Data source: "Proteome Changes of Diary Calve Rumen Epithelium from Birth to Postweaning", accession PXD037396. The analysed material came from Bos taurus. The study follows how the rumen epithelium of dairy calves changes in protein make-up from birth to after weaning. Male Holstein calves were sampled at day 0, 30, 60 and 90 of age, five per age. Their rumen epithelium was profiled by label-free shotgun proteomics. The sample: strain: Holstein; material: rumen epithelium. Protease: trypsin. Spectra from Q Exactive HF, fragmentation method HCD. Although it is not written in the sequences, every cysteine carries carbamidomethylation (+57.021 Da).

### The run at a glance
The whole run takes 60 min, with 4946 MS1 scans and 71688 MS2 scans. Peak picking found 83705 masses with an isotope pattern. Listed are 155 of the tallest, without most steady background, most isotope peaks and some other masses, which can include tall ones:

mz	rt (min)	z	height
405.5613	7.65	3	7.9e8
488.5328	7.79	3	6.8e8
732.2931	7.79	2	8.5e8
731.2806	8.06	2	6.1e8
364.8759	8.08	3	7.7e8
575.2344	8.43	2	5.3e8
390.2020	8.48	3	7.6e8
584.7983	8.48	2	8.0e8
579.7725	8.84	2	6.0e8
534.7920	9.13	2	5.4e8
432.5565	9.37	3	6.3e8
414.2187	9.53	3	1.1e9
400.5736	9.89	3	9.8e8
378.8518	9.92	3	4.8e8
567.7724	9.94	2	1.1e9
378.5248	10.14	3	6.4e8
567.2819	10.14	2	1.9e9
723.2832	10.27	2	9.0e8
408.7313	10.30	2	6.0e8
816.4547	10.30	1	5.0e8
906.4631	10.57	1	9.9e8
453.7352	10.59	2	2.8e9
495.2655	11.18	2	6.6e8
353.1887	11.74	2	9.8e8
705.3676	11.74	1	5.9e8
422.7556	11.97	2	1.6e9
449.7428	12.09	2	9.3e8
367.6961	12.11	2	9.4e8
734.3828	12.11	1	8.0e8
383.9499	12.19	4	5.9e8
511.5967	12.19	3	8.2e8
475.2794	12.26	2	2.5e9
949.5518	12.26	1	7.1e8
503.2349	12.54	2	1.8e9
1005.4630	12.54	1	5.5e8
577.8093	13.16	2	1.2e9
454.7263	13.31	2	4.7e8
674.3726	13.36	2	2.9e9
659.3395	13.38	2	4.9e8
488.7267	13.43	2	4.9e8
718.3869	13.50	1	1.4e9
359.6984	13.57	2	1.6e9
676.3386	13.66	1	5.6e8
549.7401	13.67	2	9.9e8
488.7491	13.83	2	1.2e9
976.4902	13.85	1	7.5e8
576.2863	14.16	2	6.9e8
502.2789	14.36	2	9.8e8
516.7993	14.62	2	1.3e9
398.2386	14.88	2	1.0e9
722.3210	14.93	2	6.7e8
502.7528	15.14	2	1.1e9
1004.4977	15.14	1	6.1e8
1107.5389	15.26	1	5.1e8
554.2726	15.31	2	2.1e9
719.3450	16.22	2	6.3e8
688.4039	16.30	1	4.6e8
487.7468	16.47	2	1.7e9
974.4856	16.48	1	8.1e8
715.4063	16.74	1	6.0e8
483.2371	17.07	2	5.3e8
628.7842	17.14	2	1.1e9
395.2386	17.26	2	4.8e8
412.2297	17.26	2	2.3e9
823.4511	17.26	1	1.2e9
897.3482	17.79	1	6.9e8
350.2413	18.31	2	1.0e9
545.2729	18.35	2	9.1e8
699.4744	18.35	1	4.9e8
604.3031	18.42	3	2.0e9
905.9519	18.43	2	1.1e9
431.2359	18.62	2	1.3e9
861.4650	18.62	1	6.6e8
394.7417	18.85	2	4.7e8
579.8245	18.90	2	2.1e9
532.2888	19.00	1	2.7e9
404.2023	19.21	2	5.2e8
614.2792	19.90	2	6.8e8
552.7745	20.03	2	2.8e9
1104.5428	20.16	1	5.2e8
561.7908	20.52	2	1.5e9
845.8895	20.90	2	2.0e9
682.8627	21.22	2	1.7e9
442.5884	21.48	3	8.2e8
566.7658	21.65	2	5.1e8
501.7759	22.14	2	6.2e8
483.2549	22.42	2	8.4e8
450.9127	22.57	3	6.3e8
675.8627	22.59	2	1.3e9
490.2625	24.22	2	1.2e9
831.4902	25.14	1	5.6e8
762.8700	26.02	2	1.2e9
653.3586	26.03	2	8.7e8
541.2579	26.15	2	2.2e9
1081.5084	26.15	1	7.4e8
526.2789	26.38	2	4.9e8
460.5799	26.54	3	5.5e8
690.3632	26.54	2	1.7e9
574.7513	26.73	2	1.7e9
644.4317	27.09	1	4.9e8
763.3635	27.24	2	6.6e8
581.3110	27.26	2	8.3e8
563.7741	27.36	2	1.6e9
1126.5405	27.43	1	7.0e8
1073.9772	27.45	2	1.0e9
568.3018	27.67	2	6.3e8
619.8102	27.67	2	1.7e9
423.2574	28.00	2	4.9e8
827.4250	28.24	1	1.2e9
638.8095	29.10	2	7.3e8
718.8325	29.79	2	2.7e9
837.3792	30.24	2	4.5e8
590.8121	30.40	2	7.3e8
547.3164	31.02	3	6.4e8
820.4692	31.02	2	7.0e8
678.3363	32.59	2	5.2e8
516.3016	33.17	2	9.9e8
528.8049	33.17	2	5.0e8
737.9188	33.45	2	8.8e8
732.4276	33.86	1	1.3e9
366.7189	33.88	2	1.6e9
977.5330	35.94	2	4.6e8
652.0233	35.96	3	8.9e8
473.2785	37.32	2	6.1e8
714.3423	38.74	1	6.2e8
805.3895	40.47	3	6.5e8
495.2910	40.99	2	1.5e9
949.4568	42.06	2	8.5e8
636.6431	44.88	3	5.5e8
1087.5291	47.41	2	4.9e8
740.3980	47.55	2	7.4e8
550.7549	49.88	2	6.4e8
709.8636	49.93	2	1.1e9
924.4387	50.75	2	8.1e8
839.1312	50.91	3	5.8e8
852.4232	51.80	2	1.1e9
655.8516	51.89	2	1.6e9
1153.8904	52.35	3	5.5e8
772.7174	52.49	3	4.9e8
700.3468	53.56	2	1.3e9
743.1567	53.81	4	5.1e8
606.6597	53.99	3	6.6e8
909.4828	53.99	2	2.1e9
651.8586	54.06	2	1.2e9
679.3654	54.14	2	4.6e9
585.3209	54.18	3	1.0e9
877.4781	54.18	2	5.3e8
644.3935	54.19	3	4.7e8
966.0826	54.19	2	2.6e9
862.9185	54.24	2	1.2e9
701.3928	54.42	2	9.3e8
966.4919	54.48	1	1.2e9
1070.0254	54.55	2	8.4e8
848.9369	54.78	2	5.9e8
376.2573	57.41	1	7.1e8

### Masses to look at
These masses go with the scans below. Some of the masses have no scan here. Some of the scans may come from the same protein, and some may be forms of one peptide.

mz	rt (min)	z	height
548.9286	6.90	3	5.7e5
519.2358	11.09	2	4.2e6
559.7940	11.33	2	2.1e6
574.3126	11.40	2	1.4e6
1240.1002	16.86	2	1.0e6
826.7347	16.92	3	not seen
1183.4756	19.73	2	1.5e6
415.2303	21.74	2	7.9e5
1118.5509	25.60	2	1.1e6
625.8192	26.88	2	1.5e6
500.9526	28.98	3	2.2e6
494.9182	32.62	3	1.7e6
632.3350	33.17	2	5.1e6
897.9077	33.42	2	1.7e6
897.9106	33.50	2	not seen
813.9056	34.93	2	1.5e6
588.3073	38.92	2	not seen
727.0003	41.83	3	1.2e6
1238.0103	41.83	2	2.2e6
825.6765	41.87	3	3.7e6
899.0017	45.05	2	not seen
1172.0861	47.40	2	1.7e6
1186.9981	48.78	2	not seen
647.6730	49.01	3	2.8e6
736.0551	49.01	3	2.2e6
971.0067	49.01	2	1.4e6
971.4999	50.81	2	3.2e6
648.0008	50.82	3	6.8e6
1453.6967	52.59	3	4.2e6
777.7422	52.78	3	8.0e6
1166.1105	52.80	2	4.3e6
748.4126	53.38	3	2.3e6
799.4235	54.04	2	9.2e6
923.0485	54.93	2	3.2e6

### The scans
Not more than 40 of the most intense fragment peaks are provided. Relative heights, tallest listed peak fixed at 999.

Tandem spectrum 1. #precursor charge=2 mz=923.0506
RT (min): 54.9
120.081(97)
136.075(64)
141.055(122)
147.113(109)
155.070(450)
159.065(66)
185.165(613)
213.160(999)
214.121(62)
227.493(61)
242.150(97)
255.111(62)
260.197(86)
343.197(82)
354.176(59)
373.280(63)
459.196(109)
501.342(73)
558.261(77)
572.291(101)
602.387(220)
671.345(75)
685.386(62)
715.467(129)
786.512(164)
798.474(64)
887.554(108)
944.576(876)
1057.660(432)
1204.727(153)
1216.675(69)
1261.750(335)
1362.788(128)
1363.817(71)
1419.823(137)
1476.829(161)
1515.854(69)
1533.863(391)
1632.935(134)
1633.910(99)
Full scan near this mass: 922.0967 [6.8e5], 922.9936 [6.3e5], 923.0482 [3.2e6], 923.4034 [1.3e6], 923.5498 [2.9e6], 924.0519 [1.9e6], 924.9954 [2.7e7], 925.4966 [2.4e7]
Matched peaks: [(147.113, "y1"), (260.197, "y2"), (373.280, "y3"), (501.342, "y4"), (602.387, "y5"), (715.467, "y6"), (786.512, "y7"), (887.554, "y8"), (944.576, "y9"), (1057.660, "y10"), (1204.727, "y11"), (1261.750, "y12"), (1362.788, "y13"), (1419.823, "y14"), (1476.829, "y15"), (1533.863, "y16"), (1632.935, "y17"), (213.160, "b2"), (1515.854, "y16-H2O"), (185.165, "a2"), (214.121, "int(VGG)"), (242.150, "int(QL)"), (343.197, "int(LTQ)"), (120.081, "imm F")]
Rank 1: VLVGGGTGFIGTALTQLLK
Match probability: 99%
Not ruled out: none found
Source protein: Epimerase family protein SDR39U1 (SDR39U1, Q17QH8)

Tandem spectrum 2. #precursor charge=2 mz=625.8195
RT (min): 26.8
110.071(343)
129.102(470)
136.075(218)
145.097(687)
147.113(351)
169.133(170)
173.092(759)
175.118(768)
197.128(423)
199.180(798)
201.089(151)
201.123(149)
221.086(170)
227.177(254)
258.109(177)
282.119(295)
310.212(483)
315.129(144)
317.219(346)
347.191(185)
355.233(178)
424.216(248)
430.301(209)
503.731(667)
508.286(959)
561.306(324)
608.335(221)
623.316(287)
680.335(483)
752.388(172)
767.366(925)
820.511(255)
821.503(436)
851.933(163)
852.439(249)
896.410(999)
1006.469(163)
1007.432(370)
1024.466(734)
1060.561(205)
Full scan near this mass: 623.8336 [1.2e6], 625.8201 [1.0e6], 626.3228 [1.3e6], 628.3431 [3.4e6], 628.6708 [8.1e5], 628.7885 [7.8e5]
Matched peaks: [(175.118, "y1"), (508.286, "y4"), (623.316, "y5"), (680.335, "y6"), (767.366, "y7"), (896.410, "y8"), (1024.466, "y9"), (227.177, "b2"), (355.233, "b3"), (1007.432, "y9-NH3"), (503.731, "y9-H2O^2"), (199.180, "a2"), (258.109, "int(QE)")]
Rank 1: LLQESGN(deam)SFVR
Match probability: 99%
Not ruled out: none found
Source protein: 1-phosphatidylinositol 4,5-bisphosphate phosphodiesterase delta-1 (PLCD1, P10895)

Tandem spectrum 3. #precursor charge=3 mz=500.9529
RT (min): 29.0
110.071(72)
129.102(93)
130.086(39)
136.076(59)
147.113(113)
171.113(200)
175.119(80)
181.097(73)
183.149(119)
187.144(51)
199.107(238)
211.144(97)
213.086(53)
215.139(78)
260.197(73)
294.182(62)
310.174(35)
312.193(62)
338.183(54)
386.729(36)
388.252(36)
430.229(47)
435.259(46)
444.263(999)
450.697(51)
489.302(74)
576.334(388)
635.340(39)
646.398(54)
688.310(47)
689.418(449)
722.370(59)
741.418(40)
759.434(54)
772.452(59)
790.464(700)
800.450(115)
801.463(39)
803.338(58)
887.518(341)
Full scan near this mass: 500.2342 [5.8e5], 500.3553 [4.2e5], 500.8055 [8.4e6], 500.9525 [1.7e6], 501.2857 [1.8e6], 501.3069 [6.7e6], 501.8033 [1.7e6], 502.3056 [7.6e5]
Matched peaks: [(147.113, "y1"), (310.174, "y2"), (635.340, "y5"), (722.370, "y6"), (129.102, "y1-H2O"), (130.086, "y1-NH3"), (199.107, "b2-NH3"), (110.071, "imm H"), (136.076, "imm Y")]
Rank 1: KSSLIHISPDIYK
Match probability: 90%
Not ruled out: none found
Source protein: Placenta-expressed transcript 1 protein (PLET1, A5D7U1)
Probable second peptide in the scan: IPTISTQLK, charge 2, m/z 500.81; its peaks: b2 211.144, y2 260.197, b3 312.193, y4 489.302, y5 576.334, y6 689.418, b7 741.418, y7 790.464, y8 887.518

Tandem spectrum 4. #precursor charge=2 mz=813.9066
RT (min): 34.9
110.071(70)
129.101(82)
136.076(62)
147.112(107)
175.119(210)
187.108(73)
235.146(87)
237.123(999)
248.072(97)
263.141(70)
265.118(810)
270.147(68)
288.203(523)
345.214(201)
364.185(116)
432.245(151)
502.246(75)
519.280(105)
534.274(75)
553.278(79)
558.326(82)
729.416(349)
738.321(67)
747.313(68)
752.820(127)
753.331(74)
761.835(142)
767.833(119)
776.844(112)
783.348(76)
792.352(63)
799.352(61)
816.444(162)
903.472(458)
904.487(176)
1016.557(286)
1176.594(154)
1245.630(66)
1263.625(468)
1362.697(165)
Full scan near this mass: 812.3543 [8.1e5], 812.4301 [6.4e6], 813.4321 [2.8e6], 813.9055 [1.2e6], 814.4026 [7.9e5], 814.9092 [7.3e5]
Matched peaks: [(147.112, "y1"), (345.214, "y3"), (432.245, "y4"), (519.280, "y5"), (729.416, "y7"), (816.444, "y8"), (903.472, "y9"), (1016.557, "y10"), (1176.594, "y11"), (1263.625, "y12"), (1362.697, "y13"), (265.118, "b2"), (364.185, "b3"), (129.101, "y1-H2O"), (502.246, "y5-NH3"), (1245.630, "y12-H2O"), (237.123, "a2"), (187.108, "int(VS)"), (235.146, "int(YV-CO)"), (248.072, "int(SC)"), (263.141, "int(YV)"), (136.076, "imm Y")]
Rank 1: TYVSCLSSPLSSPTK
Match probability: 99%
Not ruled out: none found
Source protein: A-kinase anchoring protein 1 (AKAP1, E1BMU6)

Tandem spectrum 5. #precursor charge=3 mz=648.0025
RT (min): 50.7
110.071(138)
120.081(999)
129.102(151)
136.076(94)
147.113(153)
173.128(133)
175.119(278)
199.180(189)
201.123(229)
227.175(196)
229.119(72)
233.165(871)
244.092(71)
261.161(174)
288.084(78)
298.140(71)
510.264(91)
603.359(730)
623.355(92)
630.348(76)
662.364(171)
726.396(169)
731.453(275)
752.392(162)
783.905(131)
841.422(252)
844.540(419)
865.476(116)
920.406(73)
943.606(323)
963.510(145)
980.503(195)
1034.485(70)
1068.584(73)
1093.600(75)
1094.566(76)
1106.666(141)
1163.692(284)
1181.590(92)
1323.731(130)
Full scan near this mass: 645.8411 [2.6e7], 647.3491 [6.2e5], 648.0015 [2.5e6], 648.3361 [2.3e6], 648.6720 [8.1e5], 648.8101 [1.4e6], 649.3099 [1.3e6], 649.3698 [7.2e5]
Matched peaks: [(175.119, "y1"), (603.359, "y5"), (731.453, "y6"), (844.540, "y7"), (943.606, "y8"), (1106.666, "y9"), (1163.692, "y10"), (1323.731, "y11"), (662.364, "y11^2"), (726.396, "y13^2"), (783.905, "y14^2"), (841.422, "y15^2"), (261.161, "b2"), (233.165, "a2"), (201.123, "int(LD-CO)"), (229.119, "int(LD)"), (244.092, "int(N(deam)GA)"), (288.084, "int(DN(deam)G)"), (120.081, "imm F"), (136.076, "imm Y")]
Rank 1: FLDN(deam)GACGYVLKPAFLR
Match probability: 99%
Not ruled out: none found
Source protein: 1-phosphatidylinositol 4,5-bisphosphate phosphodiesterase delta-1 (PLCD1, P10895)

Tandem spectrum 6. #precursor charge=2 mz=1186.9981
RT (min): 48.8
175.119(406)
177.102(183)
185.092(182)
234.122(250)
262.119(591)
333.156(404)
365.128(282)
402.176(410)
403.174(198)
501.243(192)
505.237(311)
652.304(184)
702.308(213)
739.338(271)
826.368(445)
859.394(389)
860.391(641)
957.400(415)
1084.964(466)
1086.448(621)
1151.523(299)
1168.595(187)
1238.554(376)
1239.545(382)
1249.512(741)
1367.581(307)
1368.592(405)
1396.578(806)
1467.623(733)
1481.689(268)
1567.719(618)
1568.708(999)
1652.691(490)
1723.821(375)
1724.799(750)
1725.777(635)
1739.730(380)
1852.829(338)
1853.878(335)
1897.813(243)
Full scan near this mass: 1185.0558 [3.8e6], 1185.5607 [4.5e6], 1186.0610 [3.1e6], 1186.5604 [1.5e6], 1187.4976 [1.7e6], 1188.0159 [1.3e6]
Matched peaks: [(175.119, "y1"), (505.237, "y4"), (652.304, "y5"), (739.338, "y6"), (826.368, "y7"), (957.400, "y8"), (1086.448, "y9"), (1249.512, "y10"), (1396.578, "y11"), (1467.623, "y12"), (1652.691, "y14"), (1739.730, "y15"), (1897.813, "y17"), (1084.964, "y20^2"), (177.102, "a2"), (185.092, "int(PS)")]
Rank 1: GFPSSGTSGQAFYEMSSFSENR
Match probability: 90%
Not ruled out: none found
Source protein: 1-phosphatidylinositol 4,5-bisphosphate phosphodiesterase delta-1 (PLCD1, P10895)

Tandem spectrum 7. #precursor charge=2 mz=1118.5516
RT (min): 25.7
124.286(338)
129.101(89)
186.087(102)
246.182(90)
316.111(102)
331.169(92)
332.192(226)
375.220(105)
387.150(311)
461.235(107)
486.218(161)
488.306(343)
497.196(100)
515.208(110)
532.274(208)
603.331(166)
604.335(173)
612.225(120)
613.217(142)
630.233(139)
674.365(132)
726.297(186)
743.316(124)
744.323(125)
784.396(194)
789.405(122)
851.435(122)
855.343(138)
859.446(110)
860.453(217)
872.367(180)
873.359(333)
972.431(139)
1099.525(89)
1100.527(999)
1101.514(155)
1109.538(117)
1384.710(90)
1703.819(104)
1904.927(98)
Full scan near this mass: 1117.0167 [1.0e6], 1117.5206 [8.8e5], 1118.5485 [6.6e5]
Matched peaks: [(332.192, "y4"), (461.235, "y5"), (532.274, "y6"), (851.435, "y9"), (1904.927, "y19"), (331.169, "b3"), (784.396, "b7"), (1703.819, "b16"), (129.101, "y1-H2O"), (1109.538, "precursor-NH3^2")]
Rank 1: SSRPIQDSQGSLQGYVAEGGAK at M+1
Match probability: 90%
Not ruled out: none found
Source protein: Aldehyde dehydrogenase family 16 member A1 (ALDH16A1, A6QR56)

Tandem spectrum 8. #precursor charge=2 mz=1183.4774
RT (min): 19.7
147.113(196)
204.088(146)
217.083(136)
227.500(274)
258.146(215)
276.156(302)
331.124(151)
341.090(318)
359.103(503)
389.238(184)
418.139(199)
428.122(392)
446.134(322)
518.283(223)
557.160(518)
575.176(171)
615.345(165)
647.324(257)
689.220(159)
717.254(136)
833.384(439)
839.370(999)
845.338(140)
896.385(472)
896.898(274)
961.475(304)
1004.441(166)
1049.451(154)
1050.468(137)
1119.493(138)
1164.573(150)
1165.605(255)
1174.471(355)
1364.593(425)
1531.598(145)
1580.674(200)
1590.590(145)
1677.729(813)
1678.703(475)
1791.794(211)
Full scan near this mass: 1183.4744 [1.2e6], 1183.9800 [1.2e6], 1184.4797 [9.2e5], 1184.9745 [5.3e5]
Matched peaks: [(147.113, "y1"), (276.156, "y2"), (389.238, "y3"), (518.283, "y4"), (647.324, "y5"), (833.384, "y7"), (961.475, "y8"), (1364.593, "y11"), (1580.674, "y13"), (1677.729, "y14"), (839.370, "y14^2"), (1791.794, "y15"), (896.385, "y15^2"), (1004.441, "y17^2"), (359.103, "b3"), (446.134, "b4"), (575.176, "b5"), (689.220, "b6"), (1590.590, "b14"), (258.146, "y2-H2O"), (341.090, "b3-H2O"), (428.122, "b4-H2O"), (557.160, "b5-H2O"), (418.139, "a4"), (1174.471, "precursor-H2O^2"), (217.083, "int(SE)"), (331.124, "int(SEN)"), (717.254, "int(PSECQD)")]
Rank 1: CSQ(-nh3)SENPSECQDKGEEELEK
Match probability: 75%
Not ruled out: something unlisted [25%]
Source protein: Alpha-fetoprotein (AFP, Q3SZ57), if the peptide is right

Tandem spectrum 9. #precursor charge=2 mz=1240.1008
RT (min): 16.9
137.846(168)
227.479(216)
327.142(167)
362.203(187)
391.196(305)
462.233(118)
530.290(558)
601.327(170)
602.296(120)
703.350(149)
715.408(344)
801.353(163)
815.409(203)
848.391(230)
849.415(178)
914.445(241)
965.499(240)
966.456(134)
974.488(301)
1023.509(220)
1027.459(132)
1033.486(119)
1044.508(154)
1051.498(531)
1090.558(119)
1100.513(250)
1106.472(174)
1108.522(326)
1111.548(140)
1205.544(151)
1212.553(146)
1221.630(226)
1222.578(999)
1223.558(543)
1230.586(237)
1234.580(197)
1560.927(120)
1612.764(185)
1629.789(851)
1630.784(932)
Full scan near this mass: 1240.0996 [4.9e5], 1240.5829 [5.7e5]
Matched peaks: [(362.203, "y3"), (530.290, "y5"), (601.327, "y6"), (848.391, "y8"), (1106.472, "y10"), (1234.580, "y11"), (1629.789, "y15"), (815.409, "y15^2"), (1044.508, "y20^2"), (1108.522, "y21^2"), (391.196, "b3"), (462.233, "b4"), (849.415, "b8"), (1630.784, "b15"), (602.296, "b6-H2O"), (703.350, "b7-H2O"), (1612.764, "b15-H2O"), (966.456, "b18-NH3^2"), (1230.586, "precursor-H2O^2")]
Rank 1: VYQASATQPQGLKEESCAPASQK at M+1
Match probability: 90%
Not ruled out: none found
Source protein: A-kinase anchoring protein 1 (AKAP1, E1BMU6)

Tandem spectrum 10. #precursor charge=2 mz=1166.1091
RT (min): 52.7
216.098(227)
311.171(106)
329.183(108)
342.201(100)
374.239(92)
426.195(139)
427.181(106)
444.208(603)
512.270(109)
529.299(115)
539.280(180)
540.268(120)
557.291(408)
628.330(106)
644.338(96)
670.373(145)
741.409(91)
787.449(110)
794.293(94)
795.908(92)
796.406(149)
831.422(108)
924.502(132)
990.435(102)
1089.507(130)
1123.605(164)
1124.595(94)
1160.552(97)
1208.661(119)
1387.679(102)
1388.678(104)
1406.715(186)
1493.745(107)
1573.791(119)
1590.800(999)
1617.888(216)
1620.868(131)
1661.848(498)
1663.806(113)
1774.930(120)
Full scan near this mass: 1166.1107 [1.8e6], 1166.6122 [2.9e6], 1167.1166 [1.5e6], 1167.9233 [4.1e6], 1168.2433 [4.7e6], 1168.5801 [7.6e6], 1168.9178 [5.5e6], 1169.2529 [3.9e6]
Matched peaks: [(374.239, "y4"), (787.449, "y7"), (924.502, "y8"), (1123.605, "y10"), (1406.715, "y13"), (1493.745, "y14"), (1590.800, "y15"), (795.908, "y15^2"), (1661.848, "y16"), (831.422, "y16^2"), (1774.930, "y17"), (216.098, "b2"), (329.183, "b3"), (444.208, "b4"), (557.291, "b5"), (670.373, "b6"), (741.409, "b7"), (311.171, "b3-H2O"), (426.195, "b4-H2O"), (427.181, "b4-NH3"), (539.280, "b5-H2O"), (540.268, "b5-NH3"), (529.299, "a5"), (342.201, "int(LDL)"), (796.406, "y15^2 isotope")]
Rank 1: NTLDLIAPSPADAQHWVQGLGK
Match probability: 99%
Not ruled out: none found
Source protein: 1-phosphatidylinositol 4,5-bisphosphate phosphodiesterase delta-1 (PLCD1, P10895)

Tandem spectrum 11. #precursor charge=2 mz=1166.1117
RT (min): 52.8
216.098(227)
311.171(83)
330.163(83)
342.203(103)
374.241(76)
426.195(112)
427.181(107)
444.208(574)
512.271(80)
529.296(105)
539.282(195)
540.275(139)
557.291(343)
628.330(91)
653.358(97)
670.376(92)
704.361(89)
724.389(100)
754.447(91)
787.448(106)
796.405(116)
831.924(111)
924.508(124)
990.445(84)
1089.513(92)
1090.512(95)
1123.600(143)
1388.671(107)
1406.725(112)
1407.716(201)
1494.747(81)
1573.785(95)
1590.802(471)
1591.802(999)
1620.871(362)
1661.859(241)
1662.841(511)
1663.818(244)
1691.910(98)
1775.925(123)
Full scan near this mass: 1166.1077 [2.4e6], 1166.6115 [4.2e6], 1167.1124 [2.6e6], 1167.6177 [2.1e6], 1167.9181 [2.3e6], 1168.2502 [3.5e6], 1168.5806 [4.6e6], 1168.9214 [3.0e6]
The same precursor as scan 10 and at about the same time. Recurring here: scan 10's b6, y4, y7, y8, y10, y13, y15 and y16.
Matched peaks: [(374.241, "y4"), (787.448, "y7"), (924.508, "y8"), (1123.600, "y10"), (1406.725, "y13"), (1590.802, "y15"), (1661.859, "y16"), (216.098, "b2"), (444.208, "b4"), (557.291, "b5"), (670.376, "b6"), (1407.716, "b14"), (1573.785, "y15-NH3"), (311.171, "b3-H2O"), (426.195, "b4-H2O"), (427.181, "b4-NH3"), (539.282, "b5-H2O"), (540.275, "b5-NH3"), (653.358, "b6-NH3"), (724.389, "b7-NH3"), (529.296, "a5"), (342.203, "int(LDL)")]
Rank 1: NTLDLIAPSPADAQHWVQGLGK
Match probability: 90%
Not ruled out: none found
Source protein: 1-phosphatidylinositol 4,5-bisphosphate phosphodiesterase delta-1 (PLCD1, P10895)

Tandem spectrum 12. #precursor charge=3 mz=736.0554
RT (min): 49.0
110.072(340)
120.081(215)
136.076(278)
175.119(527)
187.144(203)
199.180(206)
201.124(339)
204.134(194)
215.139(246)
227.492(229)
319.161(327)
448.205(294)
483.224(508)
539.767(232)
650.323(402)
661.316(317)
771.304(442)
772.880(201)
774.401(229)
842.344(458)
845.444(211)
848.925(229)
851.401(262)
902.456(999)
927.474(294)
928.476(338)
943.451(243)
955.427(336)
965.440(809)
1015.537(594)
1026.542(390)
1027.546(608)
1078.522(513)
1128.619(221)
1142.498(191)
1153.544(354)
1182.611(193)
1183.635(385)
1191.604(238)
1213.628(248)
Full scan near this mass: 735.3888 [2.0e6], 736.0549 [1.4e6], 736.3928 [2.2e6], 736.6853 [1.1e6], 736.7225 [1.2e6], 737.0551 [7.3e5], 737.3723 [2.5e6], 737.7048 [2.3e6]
Matched peaks: [(204.134, "y2"), (319.161, "y3"), (448.205, "y4"), (661.316, "y6"), (774.401, "y7"), (845.444, "y8"), (902.456, "y9"), (1015.537, "y10"), (1128.619, "y11"), (650.323, "b6"), (851.401, "b8"), (965.440, "b9"), (483.224, "b9^2"), (1078.522, "b10"), (539.767, "b10^2"), (1191.604, "b11"), (201.124, "int(IS)"), (110.072, "imm H")]
Rank 1: GHLDNISNNLLIGAINVEN(deam)GK
Match probability: 99%
Not ruled out: none found
Source protein: Aconitate hydratase, mitochondrial (ACO2, P20004)

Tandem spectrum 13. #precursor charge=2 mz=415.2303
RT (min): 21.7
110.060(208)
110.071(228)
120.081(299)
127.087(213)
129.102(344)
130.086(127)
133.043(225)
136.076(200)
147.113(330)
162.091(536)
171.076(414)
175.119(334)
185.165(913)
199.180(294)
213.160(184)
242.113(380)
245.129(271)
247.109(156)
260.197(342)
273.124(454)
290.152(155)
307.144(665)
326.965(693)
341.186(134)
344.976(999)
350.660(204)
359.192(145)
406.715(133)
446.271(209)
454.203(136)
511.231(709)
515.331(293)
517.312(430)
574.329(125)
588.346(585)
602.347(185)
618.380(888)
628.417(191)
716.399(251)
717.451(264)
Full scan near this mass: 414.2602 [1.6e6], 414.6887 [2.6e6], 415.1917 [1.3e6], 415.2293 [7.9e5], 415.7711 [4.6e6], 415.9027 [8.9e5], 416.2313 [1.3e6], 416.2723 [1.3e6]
Matched peaks: [(175.119, "y1"), (446.271, "y4"), (517.312, "y5"), (588.346, "y6"), (716.399, "y8"), (171.076, "b2"), (242.113, "b3"), (406.715, "precursor-NH3^2")]
Rank 1: (ac)-AGAAAASIR
Match probability: 99%
Not ruled out: none found
Source protein: Sec1 family domain-containing protein 1 (SCFD1, A0AAA9RXC4)

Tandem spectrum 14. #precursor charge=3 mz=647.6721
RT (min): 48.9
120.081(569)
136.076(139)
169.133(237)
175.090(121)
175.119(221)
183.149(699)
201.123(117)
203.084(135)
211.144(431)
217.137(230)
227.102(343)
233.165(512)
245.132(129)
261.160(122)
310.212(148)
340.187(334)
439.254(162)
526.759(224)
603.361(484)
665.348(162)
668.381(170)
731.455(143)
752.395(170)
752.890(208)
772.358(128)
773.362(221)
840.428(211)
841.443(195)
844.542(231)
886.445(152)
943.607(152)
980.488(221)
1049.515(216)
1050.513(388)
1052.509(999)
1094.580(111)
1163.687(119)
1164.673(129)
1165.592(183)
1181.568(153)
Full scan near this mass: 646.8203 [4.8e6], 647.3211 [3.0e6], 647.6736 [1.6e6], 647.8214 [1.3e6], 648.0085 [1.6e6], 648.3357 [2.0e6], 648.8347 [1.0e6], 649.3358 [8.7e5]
Against scan 5, the neutral mass is about 0.99 Da lighter. The peaks in common include scan 5's b2, y1, y5, y6, y7, y8 and y10.
Matched peaks: [(175.119, "y1"), (603.361, "y5"), (731.455, "y6"), (844.542, "y7"), (943.607, "y8"), (1163.687, "y10"), (261.160, "b2"), (233.165, "a2"), (120.081, "imm F"), (136.076, "imm Y")]
Rank 1: FLDNGACGYVLKPAFLR
Match probability: 90%
Not ruled out: none found
Source protein: 1-phosphatidylinositol 4,5-bisphosphate phosphodiesterase delta-1 (PLCD1, P10895)

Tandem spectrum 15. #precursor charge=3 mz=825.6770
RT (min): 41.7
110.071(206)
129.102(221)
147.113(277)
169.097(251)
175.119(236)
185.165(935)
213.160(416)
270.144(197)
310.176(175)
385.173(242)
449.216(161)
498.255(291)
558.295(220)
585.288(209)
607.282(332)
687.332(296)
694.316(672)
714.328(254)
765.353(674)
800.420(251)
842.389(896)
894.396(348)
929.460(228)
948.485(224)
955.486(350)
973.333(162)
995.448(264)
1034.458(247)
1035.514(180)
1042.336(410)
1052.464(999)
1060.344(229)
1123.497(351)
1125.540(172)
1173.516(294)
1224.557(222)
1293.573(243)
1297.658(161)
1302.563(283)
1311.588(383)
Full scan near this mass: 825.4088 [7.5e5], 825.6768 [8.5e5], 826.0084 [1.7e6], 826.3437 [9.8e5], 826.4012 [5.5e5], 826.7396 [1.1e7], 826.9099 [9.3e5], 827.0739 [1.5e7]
Matched peaks: [(147.113, "y1"), (310.176, "y2"), (558.295, "y4"), (687.332, "y5"), (800.420, "y6"), (929.460, "y7"), (1173.516, "y9"), (1302.563, "y10"), (973.333, "b8"), (1060.344, "b9"), (129.102, "y1-H2O"), (1042.336, "b9-H2O"), (110.071, "imm H")]
Rank 1: ECDHSQTDSLEDEEIETFYK
Match probability: 99%
Not ruled out: none found
Source protein: 1-phosphatidylinositol 4,5-bisphosphate phosphodiesterase delta-1 (PLCD1, P10895)

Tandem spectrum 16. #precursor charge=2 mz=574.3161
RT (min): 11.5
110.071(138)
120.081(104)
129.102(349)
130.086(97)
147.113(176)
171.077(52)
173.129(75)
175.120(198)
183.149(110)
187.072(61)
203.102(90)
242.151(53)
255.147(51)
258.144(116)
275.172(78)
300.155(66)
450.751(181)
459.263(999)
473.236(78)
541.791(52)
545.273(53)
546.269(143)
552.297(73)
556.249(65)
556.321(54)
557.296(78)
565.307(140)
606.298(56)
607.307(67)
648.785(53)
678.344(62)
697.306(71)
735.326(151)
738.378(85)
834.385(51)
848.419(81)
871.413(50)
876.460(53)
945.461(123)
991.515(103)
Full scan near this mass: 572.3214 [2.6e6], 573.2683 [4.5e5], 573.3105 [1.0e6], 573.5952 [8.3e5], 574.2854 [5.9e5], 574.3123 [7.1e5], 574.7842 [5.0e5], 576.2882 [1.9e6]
Matched peaks: [(175.120, "y1"), (991.515, "y9"), (876.460, "b8"), (255.147, "y2-NH3"), (565.307, "precursor-H2O^2")]
Rank 1: RPPEPEAVPR
Match probability: 80%
Not ruled out: RATKTPMSQK [15%]
More than one peptide fits the precursor and some of the fragments.
Source protein: Fibulin-2 (FBLN2, E1BEB4), if the peptide is right

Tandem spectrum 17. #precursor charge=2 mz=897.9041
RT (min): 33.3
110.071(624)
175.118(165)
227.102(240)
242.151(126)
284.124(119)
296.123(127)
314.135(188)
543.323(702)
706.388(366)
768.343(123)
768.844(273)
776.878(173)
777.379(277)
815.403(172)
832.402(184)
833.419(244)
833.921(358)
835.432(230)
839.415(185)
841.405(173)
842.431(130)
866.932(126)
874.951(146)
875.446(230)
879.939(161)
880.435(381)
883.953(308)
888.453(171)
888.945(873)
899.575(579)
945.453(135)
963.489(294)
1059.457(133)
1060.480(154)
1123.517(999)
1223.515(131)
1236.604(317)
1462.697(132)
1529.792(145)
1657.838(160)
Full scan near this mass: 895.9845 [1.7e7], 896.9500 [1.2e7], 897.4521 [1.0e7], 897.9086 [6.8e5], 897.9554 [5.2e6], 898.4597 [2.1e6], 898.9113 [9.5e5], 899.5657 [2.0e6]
Matched peaks: [(175.118, "y1"), (543.323, "y5"), (706.388, "y6"), (835.432, "y7"), (963.489, "y8"), (1123.517, "y9"), (1236.604, "y10"), (1462.697, "y12"), (284.124, "int(GPE)")]
Rank 1: MSGGPEICQEYPGTLR
Match probability: 90%
Not ruled out: none found
Source protein: Desmoglein-1 (DSG1, Q03763)

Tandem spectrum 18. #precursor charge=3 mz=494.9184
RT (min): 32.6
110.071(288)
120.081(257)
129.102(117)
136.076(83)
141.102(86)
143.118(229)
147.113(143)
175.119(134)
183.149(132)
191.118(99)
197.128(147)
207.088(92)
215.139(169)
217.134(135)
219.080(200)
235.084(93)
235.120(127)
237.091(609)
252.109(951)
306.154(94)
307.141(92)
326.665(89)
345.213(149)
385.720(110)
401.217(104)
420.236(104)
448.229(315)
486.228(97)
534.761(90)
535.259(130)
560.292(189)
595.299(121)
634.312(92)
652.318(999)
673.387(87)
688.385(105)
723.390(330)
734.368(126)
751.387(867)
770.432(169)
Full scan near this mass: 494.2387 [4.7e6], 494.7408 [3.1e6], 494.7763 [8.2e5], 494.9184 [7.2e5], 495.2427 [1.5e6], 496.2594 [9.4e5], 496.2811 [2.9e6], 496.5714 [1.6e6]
Matched peaks: [(147.113, "y1"), (307.141, "y2"), (535.259, "y4"), (634.312, "y5"), (486.228, "y8^2"), (534.761, "y9^2"), (129.102, "y1-H2O"), (143.118, "a2"), (110.071, "imm H"), (120.081, "imm F")]
Rank 1: GLPFPHEAVEVCK
Match probability: 99%
Not ruled out: none found
Source protein: A-kinase anchoring protein 1 (AKAP1, E1BMU6)

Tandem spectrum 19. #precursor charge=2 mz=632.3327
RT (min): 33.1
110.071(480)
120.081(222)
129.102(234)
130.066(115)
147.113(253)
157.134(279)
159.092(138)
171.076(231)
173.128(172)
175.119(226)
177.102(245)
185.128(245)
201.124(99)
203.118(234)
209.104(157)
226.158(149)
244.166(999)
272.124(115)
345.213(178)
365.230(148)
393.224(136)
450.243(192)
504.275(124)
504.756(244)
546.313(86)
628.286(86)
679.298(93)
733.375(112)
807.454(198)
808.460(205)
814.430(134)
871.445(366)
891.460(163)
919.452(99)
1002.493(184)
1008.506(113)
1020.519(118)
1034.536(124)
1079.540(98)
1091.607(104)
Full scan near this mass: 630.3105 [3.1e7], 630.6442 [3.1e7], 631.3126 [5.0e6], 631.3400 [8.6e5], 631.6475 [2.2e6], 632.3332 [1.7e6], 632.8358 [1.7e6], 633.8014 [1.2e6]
Matched peaks: [(147.113, "y1"), (244.166, "y2"), (345.213, "y3"), (814.430, "y6"), (871.445, "y7"), (1008.506, "y8"), (504.756, "y8^2"), (1079.540, "y9"), (185.128, "b2"), (393.224, "b4"), (450.243, "b5"), (733.375, "b7"), (919.452, "b8"), (129.102, "y1-H2O"), (1002.493, "b9-H2O"), (157.134, "a2"), (365.230, "a4"), (891.460, "a8"), (209.104, "int(AH)"), (110.071, "imm H"), (159.092, "imm W")]
Rank 1: ALAHGPWWTPK
Match probability: 99%
Not ruled out: none found
Source protein: 1-phosphatidylinositol 4,5-bisphosphate phosphodiesterase delta-1 (PLCD1, P10895)

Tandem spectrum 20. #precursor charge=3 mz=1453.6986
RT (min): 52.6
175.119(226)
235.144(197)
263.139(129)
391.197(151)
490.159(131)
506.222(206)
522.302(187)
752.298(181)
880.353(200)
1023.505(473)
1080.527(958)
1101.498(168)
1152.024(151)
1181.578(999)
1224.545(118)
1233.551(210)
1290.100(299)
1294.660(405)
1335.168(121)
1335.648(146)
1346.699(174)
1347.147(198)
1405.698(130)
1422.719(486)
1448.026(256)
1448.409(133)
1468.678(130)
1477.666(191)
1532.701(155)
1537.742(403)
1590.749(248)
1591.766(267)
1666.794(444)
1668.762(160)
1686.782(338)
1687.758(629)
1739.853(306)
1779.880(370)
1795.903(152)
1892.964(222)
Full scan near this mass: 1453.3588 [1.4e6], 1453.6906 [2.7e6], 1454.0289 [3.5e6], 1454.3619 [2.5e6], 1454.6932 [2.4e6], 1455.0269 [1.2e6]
Matched peaks: [(175.119, "y1"), (522.302, "y4"), (1023.505, "y9"), (1080.527, "y10"), (1181.578, "y11"), (1294.660, "y12"), (1422.719, "y13"), (1537.742, "y14"), (1666.794, "y15"), (1779.880, "y16"), (1892.964, "y17"), (1739.853, "y31^2"), (263.139, "b2"), (391.197, "b3"), (506.222, "b4"), (752.298, "b6"), (880.353, "b7"), (1477.666, "b12"), (1590.749, "b13"), (1101.498, "b19^2"), (1152.024, "b20^2"), (1233.551, "b21^2"), (1290.100, "b22^2"), (1468.678, "b25^2"), (1532.701, "b26^2"), (1405.698, "y13-NH3"), (1224.545, "b21-H2O^2"), (235.144, "a2"), (490.159, "int(QDMD)")]
Rank 1: VYQDMDQPLSHYLVSSSHNTYLLEDQLTGPSSTEAYIR at M+1
Match probability: 99%
Not ruled out: none found
Source protein: 1-phosphatidylinositol 4,5-bisphosphate phosphodiesterase delta-1 (PLCD1, P10895)

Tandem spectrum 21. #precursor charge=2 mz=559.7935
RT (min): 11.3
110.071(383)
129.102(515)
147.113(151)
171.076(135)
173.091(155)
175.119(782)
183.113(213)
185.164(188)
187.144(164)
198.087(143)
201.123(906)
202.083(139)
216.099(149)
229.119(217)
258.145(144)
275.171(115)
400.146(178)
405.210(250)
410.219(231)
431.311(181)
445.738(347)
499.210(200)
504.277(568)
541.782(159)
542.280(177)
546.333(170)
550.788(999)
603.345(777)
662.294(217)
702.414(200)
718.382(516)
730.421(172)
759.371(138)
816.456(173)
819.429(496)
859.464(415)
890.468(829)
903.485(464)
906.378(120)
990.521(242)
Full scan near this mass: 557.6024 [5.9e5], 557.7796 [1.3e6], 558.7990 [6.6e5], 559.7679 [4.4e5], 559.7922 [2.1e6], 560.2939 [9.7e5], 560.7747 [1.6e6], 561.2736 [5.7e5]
Matched peaks: [(175.119, "y1"), (405.210, "y3"), (504.277, "y4"), (603.345, "y5"), (702.414, "y6"), (816.456, "y7"), (903.485, "y8"), (990.521, "y9"), (216.099, "b2"), (198.087, "b2-H2O"), (400.146, "b4-NH3"), (499.210, "b5-NH3"), (550.788, "precursor-H2O^2"), (183.113, "int(VT-H2O)"), (201.123, "int(VT)"), (202.083, "int(SN)")]
Rank 1: QSSNVVVTER
Match probability: 99%
Not ruled out: none found
Source protein: Desmoglein-1 (DSG1, Q03763)

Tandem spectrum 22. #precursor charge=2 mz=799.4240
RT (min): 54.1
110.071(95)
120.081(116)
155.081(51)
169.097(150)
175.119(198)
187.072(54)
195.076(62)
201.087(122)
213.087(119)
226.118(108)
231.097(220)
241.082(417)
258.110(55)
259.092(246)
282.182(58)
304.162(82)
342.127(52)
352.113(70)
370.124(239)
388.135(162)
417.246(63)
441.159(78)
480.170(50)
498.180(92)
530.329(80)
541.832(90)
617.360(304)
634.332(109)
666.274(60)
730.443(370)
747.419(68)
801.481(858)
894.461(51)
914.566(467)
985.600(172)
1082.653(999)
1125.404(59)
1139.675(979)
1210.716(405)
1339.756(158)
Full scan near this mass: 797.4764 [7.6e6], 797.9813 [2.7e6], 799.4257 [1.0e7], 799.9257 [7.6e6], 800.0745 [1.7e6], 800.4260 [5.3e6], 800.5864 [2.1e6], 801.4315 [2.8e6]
Matched peaks: [(175.119, "y1"), (304.162, "y2"), (417.246, "y3"), (530.329, "y4"), (617.360, "y5"), (730.443, "y6"), (801.481, "y7"), (914.566, "y8"), (985.600, "y9"), (1082.653, "y10"), (541.832, "y10^2"), (1139.675, "y11"), (1210.716, "y12"), (1339.756, "y13"), (259.092, "b2"), (388.135, "b3"), (241.082, "b2-H2O"), (370.124, "b3-H2O"), (441.159, "b4-H2O"), (498.180, "b5-H2O"), (666.274, "b7-H2O"), (231.097, "a2"), (155.081, "int(GP)"), (169.097, "int(PA)"), (201.087, "int(EA)"), (226.118, "int(AGP)"), (258.110, "int(EAG)"), (282.182, "int(PAL)")]
Rank 1: EEEAGPALALSLIER
Match probability: 99%
Not ruled out: none found
Source protein: 1-phosphatidylinositol 4,5-bisphosphate phosphodiesterase delta-1 (PLCD1, P10895)

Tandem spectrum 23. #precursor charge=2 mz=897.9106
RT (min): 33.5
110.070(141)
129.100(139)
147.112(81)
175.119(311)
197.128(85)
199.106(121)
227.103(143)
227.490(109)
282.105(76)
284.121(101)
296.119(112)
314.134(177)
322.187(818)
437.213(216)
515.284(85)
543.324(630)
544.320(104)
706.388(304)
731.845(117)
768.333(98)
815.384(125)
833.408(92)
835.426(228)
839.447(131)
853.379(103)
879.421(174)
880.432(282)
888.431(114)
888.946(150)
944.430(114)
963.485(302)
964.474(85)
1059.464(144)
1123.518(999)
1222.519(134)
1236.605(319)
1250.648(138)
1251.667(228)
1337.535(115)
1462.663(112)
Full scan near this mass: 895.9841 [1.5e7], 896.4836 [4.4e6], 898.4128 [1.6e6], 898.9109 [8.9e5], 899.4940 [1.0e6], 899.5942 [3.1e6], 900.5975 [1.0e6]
The same precursor as scan 17 and at about the same time. The peaks in common include scan 17's y1, y5, y6, y7, y8, y9 and y10.
Matched peaks: [(175.119, "y1"), (543.324, "y5"), (706.388, "y6"), (835.426, "y7"), (963.485, "y8"), (1123.518, "y9"), (1236.605, "y10"), (731.845, "y12^2")]
Rank 1: MSGGPEICQEYPGTLR
Match probability: 99%
Not ruled out: none found
Source protein: Desmoglein-1 (DSG1, Q03763)

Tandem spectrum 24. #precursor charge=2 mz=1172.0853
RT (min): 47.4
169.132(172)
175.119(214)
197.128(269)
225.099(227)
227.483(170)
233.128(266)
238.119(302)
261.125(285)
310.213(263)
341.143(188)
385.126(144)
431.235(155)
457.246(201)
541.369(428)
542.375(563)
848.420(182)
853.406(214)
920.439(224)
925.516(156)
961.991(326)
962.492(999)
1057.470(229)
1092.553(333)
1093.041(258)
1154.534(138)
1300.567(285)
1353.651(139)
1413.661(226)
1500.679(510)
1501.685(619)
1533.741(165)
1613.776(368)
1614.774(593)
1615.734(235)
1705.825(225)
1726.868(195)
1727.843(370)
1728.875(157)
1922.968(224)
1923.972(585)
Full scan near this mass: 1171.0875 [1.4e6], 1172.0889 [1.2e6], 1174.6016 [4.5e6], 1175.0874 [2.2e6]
Matched peaks: [(175.119, "y1"), (431.235, "y3"), (920.439, "y7"), (1057.470, "y8"), (1300.567, "y10"), (1413.661, "y11"), (1500.679, "y12"), (1613.776, "y13"), (1726.868, "y14"), (1922.968, "y16"), (961.991, "y16^2"), (238.119, "b3-H2O"), (310.213, "int(PVI)"), (385.126, "int(HCS)"), (457.246, "int(PYPV)"), (962.492, "y16^2 isotope"), (1501.685, "y12 isotope"), (1614.774, "y13 isotope"), (1923.972, "y16 isotope")]
Rank 1: ASPYPVILSLENHCSLEQQR at M+2
Match probability: 99%
Not ruled out: none found
Source protein: 1-phosphatidylinositol 4,5-bisphosphate phosphodiesterase delta-1 (PLCD1, P10895)

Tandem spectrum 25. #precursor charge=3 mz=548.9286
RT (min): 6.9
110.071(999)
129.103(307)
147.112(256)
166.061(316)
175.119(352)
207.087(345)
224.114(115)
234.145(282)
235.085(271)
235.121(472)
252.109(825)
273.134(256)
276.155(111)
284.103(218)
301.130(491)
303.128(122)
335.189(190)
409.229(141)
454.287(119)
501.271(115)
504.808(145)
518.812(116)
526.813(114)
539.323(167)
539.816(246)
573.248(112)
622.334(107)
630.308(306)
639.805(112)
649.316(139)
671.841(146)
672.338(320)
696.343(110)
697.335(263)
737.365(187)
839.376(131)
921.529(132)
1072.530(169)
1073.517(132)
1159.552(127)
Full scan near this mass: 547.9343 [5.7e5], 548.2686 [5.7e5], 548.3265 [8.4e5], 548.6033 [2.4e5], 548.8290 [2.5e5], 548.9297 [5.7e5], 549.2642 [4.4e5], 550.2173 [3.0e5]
Matched peaks: [(147.112, "y1"), (234.145, "y2"), (335.189, "y3"), (622.334, "y6"), (737.365, "y7"), (1072.530, "y10"), (1159.552, "y11"), (697.335, "y13^2"), (252.109, "b2"), (573.248, "b5"), (129.103, "y1-H2O"), (639.805, "y12-H2O^2"), (235.085, "b2-NH3"), (224.114, "a2"), (110.071, "imm H")]
Rank 1: HNPHSPTHDSSITSK
Match probability: 99%
Not ruled out: none found
Source protein: Protein deacetylase HDAC6 (HDAC6, A0A3Q1MFK1)

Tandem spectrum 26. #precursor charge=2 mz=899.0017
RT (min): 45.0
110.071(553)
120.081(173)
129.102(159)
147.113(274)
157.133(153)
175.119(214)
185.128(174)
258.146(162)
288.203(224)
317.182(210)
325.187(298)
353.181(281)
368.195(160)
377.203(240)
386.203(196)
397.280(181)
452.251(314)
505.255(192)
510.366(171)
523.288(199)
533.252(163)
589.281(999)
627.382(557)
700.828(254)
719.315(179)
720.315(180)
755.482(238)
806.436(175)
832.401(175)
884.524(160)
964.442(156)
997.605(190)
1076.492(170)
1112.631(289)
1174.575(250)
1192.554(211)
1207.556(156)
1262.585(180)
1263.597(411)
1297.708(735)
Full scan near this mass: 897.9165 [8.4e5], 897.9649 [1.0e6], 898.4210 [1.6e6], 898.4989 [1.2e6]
Matched peaks: [(175.119, "y1"), (288.203, "y2"), (627.382, "y5"), (755.482, "y6"), (884.524, "y7"), (997.605, "y8"), (1112.631, "y9"), (1297.708, "y11"), (806.436, "y14^2"), (185.128, "b2"), (386.203, "b4"), (368.195, "b4-H2O"), (157.133, "a2"), (258.146, "int(SLG)")]
Rank 1: ALNSLGQDLEKPLELR at M+1
Match probability: 99%
Not ruled out: none found
Source protein: Desmoglein-1 (DSG1, Q03763)

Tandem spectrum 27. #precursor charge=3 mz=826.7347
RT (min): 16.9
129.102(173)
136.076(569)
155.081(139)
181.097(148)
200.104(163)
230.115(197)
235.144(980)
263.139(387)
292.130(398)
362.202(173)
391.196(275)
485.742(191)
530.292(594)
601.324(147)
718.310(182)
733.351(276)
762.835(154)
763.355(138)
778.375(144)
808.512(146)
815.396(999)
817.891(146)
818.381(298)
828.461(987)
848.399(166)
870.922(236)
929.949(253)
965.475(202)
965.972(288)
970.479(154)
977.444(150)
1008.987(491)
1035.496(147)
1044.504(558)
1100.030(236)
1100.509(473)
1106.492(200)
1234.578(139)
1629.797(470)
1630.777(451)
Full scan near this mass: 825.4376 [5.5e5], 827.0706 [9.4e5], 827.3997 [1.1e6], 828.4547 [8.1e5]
Matched peaks: [(362.202, "y3"), (530.292, "y5"), (601.324, "y6"), (848.399, "y8"), (977.444, "y9"), (1106.492, "y10"), (1234.578, "y11"), (1629.797, "y15"), (815.396, "y15^2"), (929.949, "y17^2"), (965.475, "y18^2"), (1008.987, "y19^2"), (1044.504, "y20^2"), (263.139, "b2"), (391.196, "b3"), (1630.777, "b15"), (129.102, "y1-H2O"), (870.922, "y16-NH3^2"), (1035.496, "y20-H2O^2"), (1100.030, "y21-NH3^2"), (235.144, "a2"), (200.104, "int(QA)"), (230.115, "int(TQ)"), (292.130, "int(YQ)"), (136.076, "imm Y"), (965.972, "y18^2 isotope")]
Rank 1: VYQASATQPQGLKEESCAPASQK
Match probability: 99%
Not ruled out: none found
Source protein: A-kinase anchoring protein 1 (AKAP1, E1BMU6)

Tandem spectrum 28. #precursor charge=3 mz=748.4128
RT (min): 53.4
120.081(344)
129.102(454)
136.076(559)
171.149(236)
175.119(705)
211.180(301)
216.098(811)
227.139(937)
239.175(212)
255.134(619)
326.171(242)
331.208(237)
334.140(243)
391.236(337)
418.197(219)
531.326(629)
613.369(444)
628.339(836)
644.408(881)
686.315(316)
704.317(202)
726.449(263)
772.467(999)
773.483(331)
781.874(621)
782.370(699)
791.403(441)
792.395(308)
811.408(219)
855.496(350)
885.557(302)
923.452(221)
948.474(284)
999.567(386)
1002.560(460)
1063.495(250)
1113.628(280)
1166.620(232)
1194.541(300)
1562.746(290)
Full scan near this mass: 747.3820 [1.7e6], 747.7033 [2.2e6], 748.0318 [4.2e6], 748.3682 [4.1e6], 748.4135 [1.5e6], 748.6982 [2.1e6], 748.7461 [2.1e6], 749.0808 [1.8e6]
Matched peaks: [(175.119, "y1"), (331.208, "y3"), (531.326, "y5"), (644.408, "y6"), (772.467, "y7"), (885.557, "y8"), (1113.628, "y10"), (391.236, "b7-H2O^2"), (791.403, "b14-H2O^2"), (171.149, "a2"), (326.171, "int(PLD)"), (120.081, "imm F")]
Rank 1: VVKPLDFEAMNNLQLSLGVR
Match probability: 90%
Not ruled out: none found
Source protein: Desmoglein-1 (DSG1, Q03763)

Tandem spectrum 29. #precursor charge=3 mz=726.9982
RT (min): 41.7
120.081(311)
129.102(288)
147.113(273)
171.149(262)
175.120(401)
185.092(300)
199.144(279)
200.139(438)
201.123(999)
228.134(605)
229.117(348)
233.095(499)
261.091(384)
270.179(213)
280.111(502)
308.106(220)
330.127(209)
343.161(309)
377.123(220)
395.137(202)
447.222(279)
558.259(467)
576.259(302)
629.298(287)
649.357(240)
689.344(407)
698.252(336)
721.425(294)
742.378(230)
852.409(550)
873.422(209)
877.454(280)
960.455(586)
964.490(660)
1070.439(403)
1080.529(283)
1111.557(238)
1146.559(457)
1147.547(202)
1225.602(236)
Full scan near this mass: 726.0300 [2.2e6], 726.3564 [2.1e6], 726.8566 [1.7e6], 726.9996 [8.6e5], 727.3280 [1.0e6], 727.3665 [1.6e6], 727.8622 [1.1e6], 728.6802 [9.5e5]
Matched peaks: -
Rank 1: no confident match
Several fragments fit a peptide of similar m/z: EMLNLYIENEGK, charge 2, m/z 726.86; its peaks: y1 147.113, b2 261.091, y4 447.222, y5 576.259, y6 689.344, y7 852.409, b7 877.454

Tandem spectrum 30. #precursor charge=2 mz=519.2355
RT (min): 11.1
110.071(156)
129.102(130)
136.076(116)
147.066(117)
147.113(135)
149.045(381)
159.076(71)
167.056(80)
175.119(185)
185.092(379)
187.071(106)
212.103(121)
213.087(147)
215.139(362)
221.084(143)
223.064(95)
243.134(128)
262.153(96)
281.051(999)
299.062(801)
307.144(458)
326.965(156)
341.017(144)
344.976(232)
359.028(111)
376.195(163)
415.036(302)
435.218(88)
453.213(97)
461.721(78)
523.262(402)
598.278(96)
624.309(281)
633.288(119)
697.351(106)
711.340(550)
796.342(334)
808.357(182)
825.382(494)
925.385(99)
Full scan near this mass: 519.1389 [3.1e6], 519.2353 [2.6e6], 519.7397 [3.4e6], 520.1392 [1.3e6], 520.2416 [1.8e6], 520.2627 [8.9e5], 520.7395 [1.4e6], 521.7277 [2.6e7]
Matched peaks: [(175.119, "y1"), (262.153, "y2"), (376.195, "y3"), (523.262, "y4"), (624.309, "y5"), (711.340, "y6"), (825.382, "y7"), (461.721, "y8^2"), (213.087, "b2"), (808.357, "y7-NH3"), (453.213, "y8-NH3^2"), (185.092, "a2")]
Rank 1: DPNSTFNSR
Match probability: 99%
Not ruled out: none found
Source protein: 1-phosphatidylinositol 4,5-bisphosphate phosphodiesterase delta-1 (PLCD1, P10895)

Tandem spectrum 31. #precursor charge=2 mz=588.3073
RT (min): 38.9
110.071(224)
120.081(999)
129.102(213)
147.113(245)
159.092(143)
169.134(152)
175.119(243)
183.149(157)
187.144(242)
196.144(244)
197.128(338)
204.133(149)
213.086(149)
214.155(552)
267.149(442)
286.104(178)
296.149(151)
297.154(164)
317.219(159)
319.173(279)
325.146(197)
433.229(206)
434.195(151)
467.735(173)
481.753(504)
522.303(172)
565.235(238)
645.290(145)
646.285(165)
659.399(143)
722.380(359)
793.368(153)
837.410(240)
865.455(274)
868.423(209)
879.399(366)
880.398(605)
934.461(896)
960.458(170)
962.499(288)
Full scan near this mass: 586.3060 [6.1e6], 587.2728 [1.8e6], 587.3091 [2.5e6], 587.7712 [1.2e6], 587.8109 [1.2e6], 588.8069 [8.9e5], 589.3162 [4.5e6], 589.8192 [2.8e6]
Matched peaks: [(175.119, "y1"), (522.303, "y4"), (722.380, "y6"), (837.410, "y7"), (934.461, "y8"), (467.735, "y8^2"), (214.155, "a2"), (120.081, "imm F")]
Rank 1: QLPDAEFLSR
Match probability: 99%
Not ruled out: none found
Source protein: Prostaglandin G/H synthase 1 (PTGS1, O62664)

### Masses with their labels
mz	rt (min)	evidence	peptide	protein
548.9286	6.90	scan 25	HNPHSPTHDSSITSK	HDAC6
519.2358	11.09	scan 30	DPNSTFNSR	PLCD1
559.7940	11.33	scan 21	QSSNVVVTER	DSG1
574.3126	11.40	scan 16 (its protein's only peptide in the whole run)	RPPEPEAVPR (uncertain)	FBLN2, if the peptide is right (rests on one peptide)
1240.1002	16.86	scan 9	VYQASATQPQGLKEESCAPASQK at M+1	AKAP1
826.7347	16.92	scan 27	VYQASATQPQGLKEESCAPASQK	AKAP1
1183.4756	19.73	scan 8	CSQ(-nh3)SENPSECQDKGEEELEK (uncertain)	AFP, if the peptide is right
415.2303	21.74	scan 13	(ac)-AGAAAASIR	SCFD1
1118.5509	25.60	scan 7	SSRPIQDSQGSLQGYVAEGGAK at M+1	ALDH16A1
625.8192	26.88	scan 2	LLQESGN(deam)SFVR	PLCD1
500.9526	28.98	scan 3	KSSLIHISPDIYK	PLET1
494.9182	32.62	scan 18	GLPFPHEAVEVCK	AKAP1
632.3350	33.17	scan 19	ALAHGPWWTPK	PLCD1
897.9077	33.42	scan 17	MSGGPEICQEYPGTLR	DSG1
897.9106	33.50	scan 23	MSGGPEICQEYPGTLR	DSG1
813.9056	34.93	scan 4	TYVSCLSSPLSSPTK	AKAP1
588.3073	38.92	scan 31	QLPDAEFLSR	PTGS1
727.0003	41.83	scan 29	not assigned	-
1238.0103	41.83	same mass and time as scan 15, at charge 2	ECDHSQTDSLEDEEIETFYK	PLCD1
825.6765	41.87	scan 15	ECDHSQTDSLEDEEIETFYK	PLCD1
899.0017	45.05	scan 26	ALNSLGQDLEKPLELR at M+1	DSG1
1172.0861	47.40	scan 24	ASPYPVILSLENHCSLEQQR at M+2	PLCD1
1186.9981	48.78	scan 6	GFPSSGTSGQAFYEMSSFSENR	PLCD1
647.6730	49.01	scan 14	FLDNGACGYVLKPAFLR	PLCD1
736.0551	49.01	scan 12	GHLDNISNNLLIGAINVEN(deam)GK	ACO2
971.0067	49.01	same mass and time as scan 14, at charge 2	FLDNGACGYVLKPAFLR	PLCD1
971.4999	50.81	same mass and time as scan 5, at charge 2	FLDN(deam)GACGYVLKPAFLR	PLCD1
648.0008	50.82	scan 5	FLDN(deam)GACGYVLKPAFLR	PLCD1
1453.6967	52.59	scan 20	VYQDMDQPLSHYLVSSSHNTYLLEDQLTGPSSTEAYIR at M+1	PLCD1
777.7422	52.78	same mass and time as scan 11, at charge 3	NTLDLIAPSPADAQHWVQGLGK	PLCD1
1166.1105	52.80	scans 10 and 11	NTLDLIAPSPADAQHWVQGLGK	PLCD1
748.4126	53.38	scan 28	VVKPLDFEAMNNLQLSLGVR	DSG1
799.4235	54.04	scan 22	EEEAGPALALSLIER	PLCD1
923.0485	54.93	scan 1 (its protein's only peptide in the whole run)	VLVGGGTGFIGTALTQLLK	SDR39U1 (rests on one peptide)

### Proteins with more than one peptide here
- Scans 2, 5, 6, 10, 11, 14, 15, 19, 20, 22, 24 and 30: 10 peptides of 1-phosphatidylinositol 4,5-bisphosphate phosphodiesterase delta-1 (PLCD1, P10895). These scans cover residues 106-127, 187-206, 243-257, 294-331, 380-399, 506-527, 531-541 and 593-629 of its 756 residues.
- Scans 4, 9, 18 and 27: 3 peptides of A-kinase anchoring protein 1 (AKAP1, E1BMU6). These scans cover residues 143-155, 311-333 and 374-388 of its 843 residues.
- Scans 17, 21, 23, 26 and 28: 4 peptides of Desmoglein-1 (DSG1, Q03763). These scans cover residues 129-144, 333-352, 666-681 and 922-931 of its 1043 residues.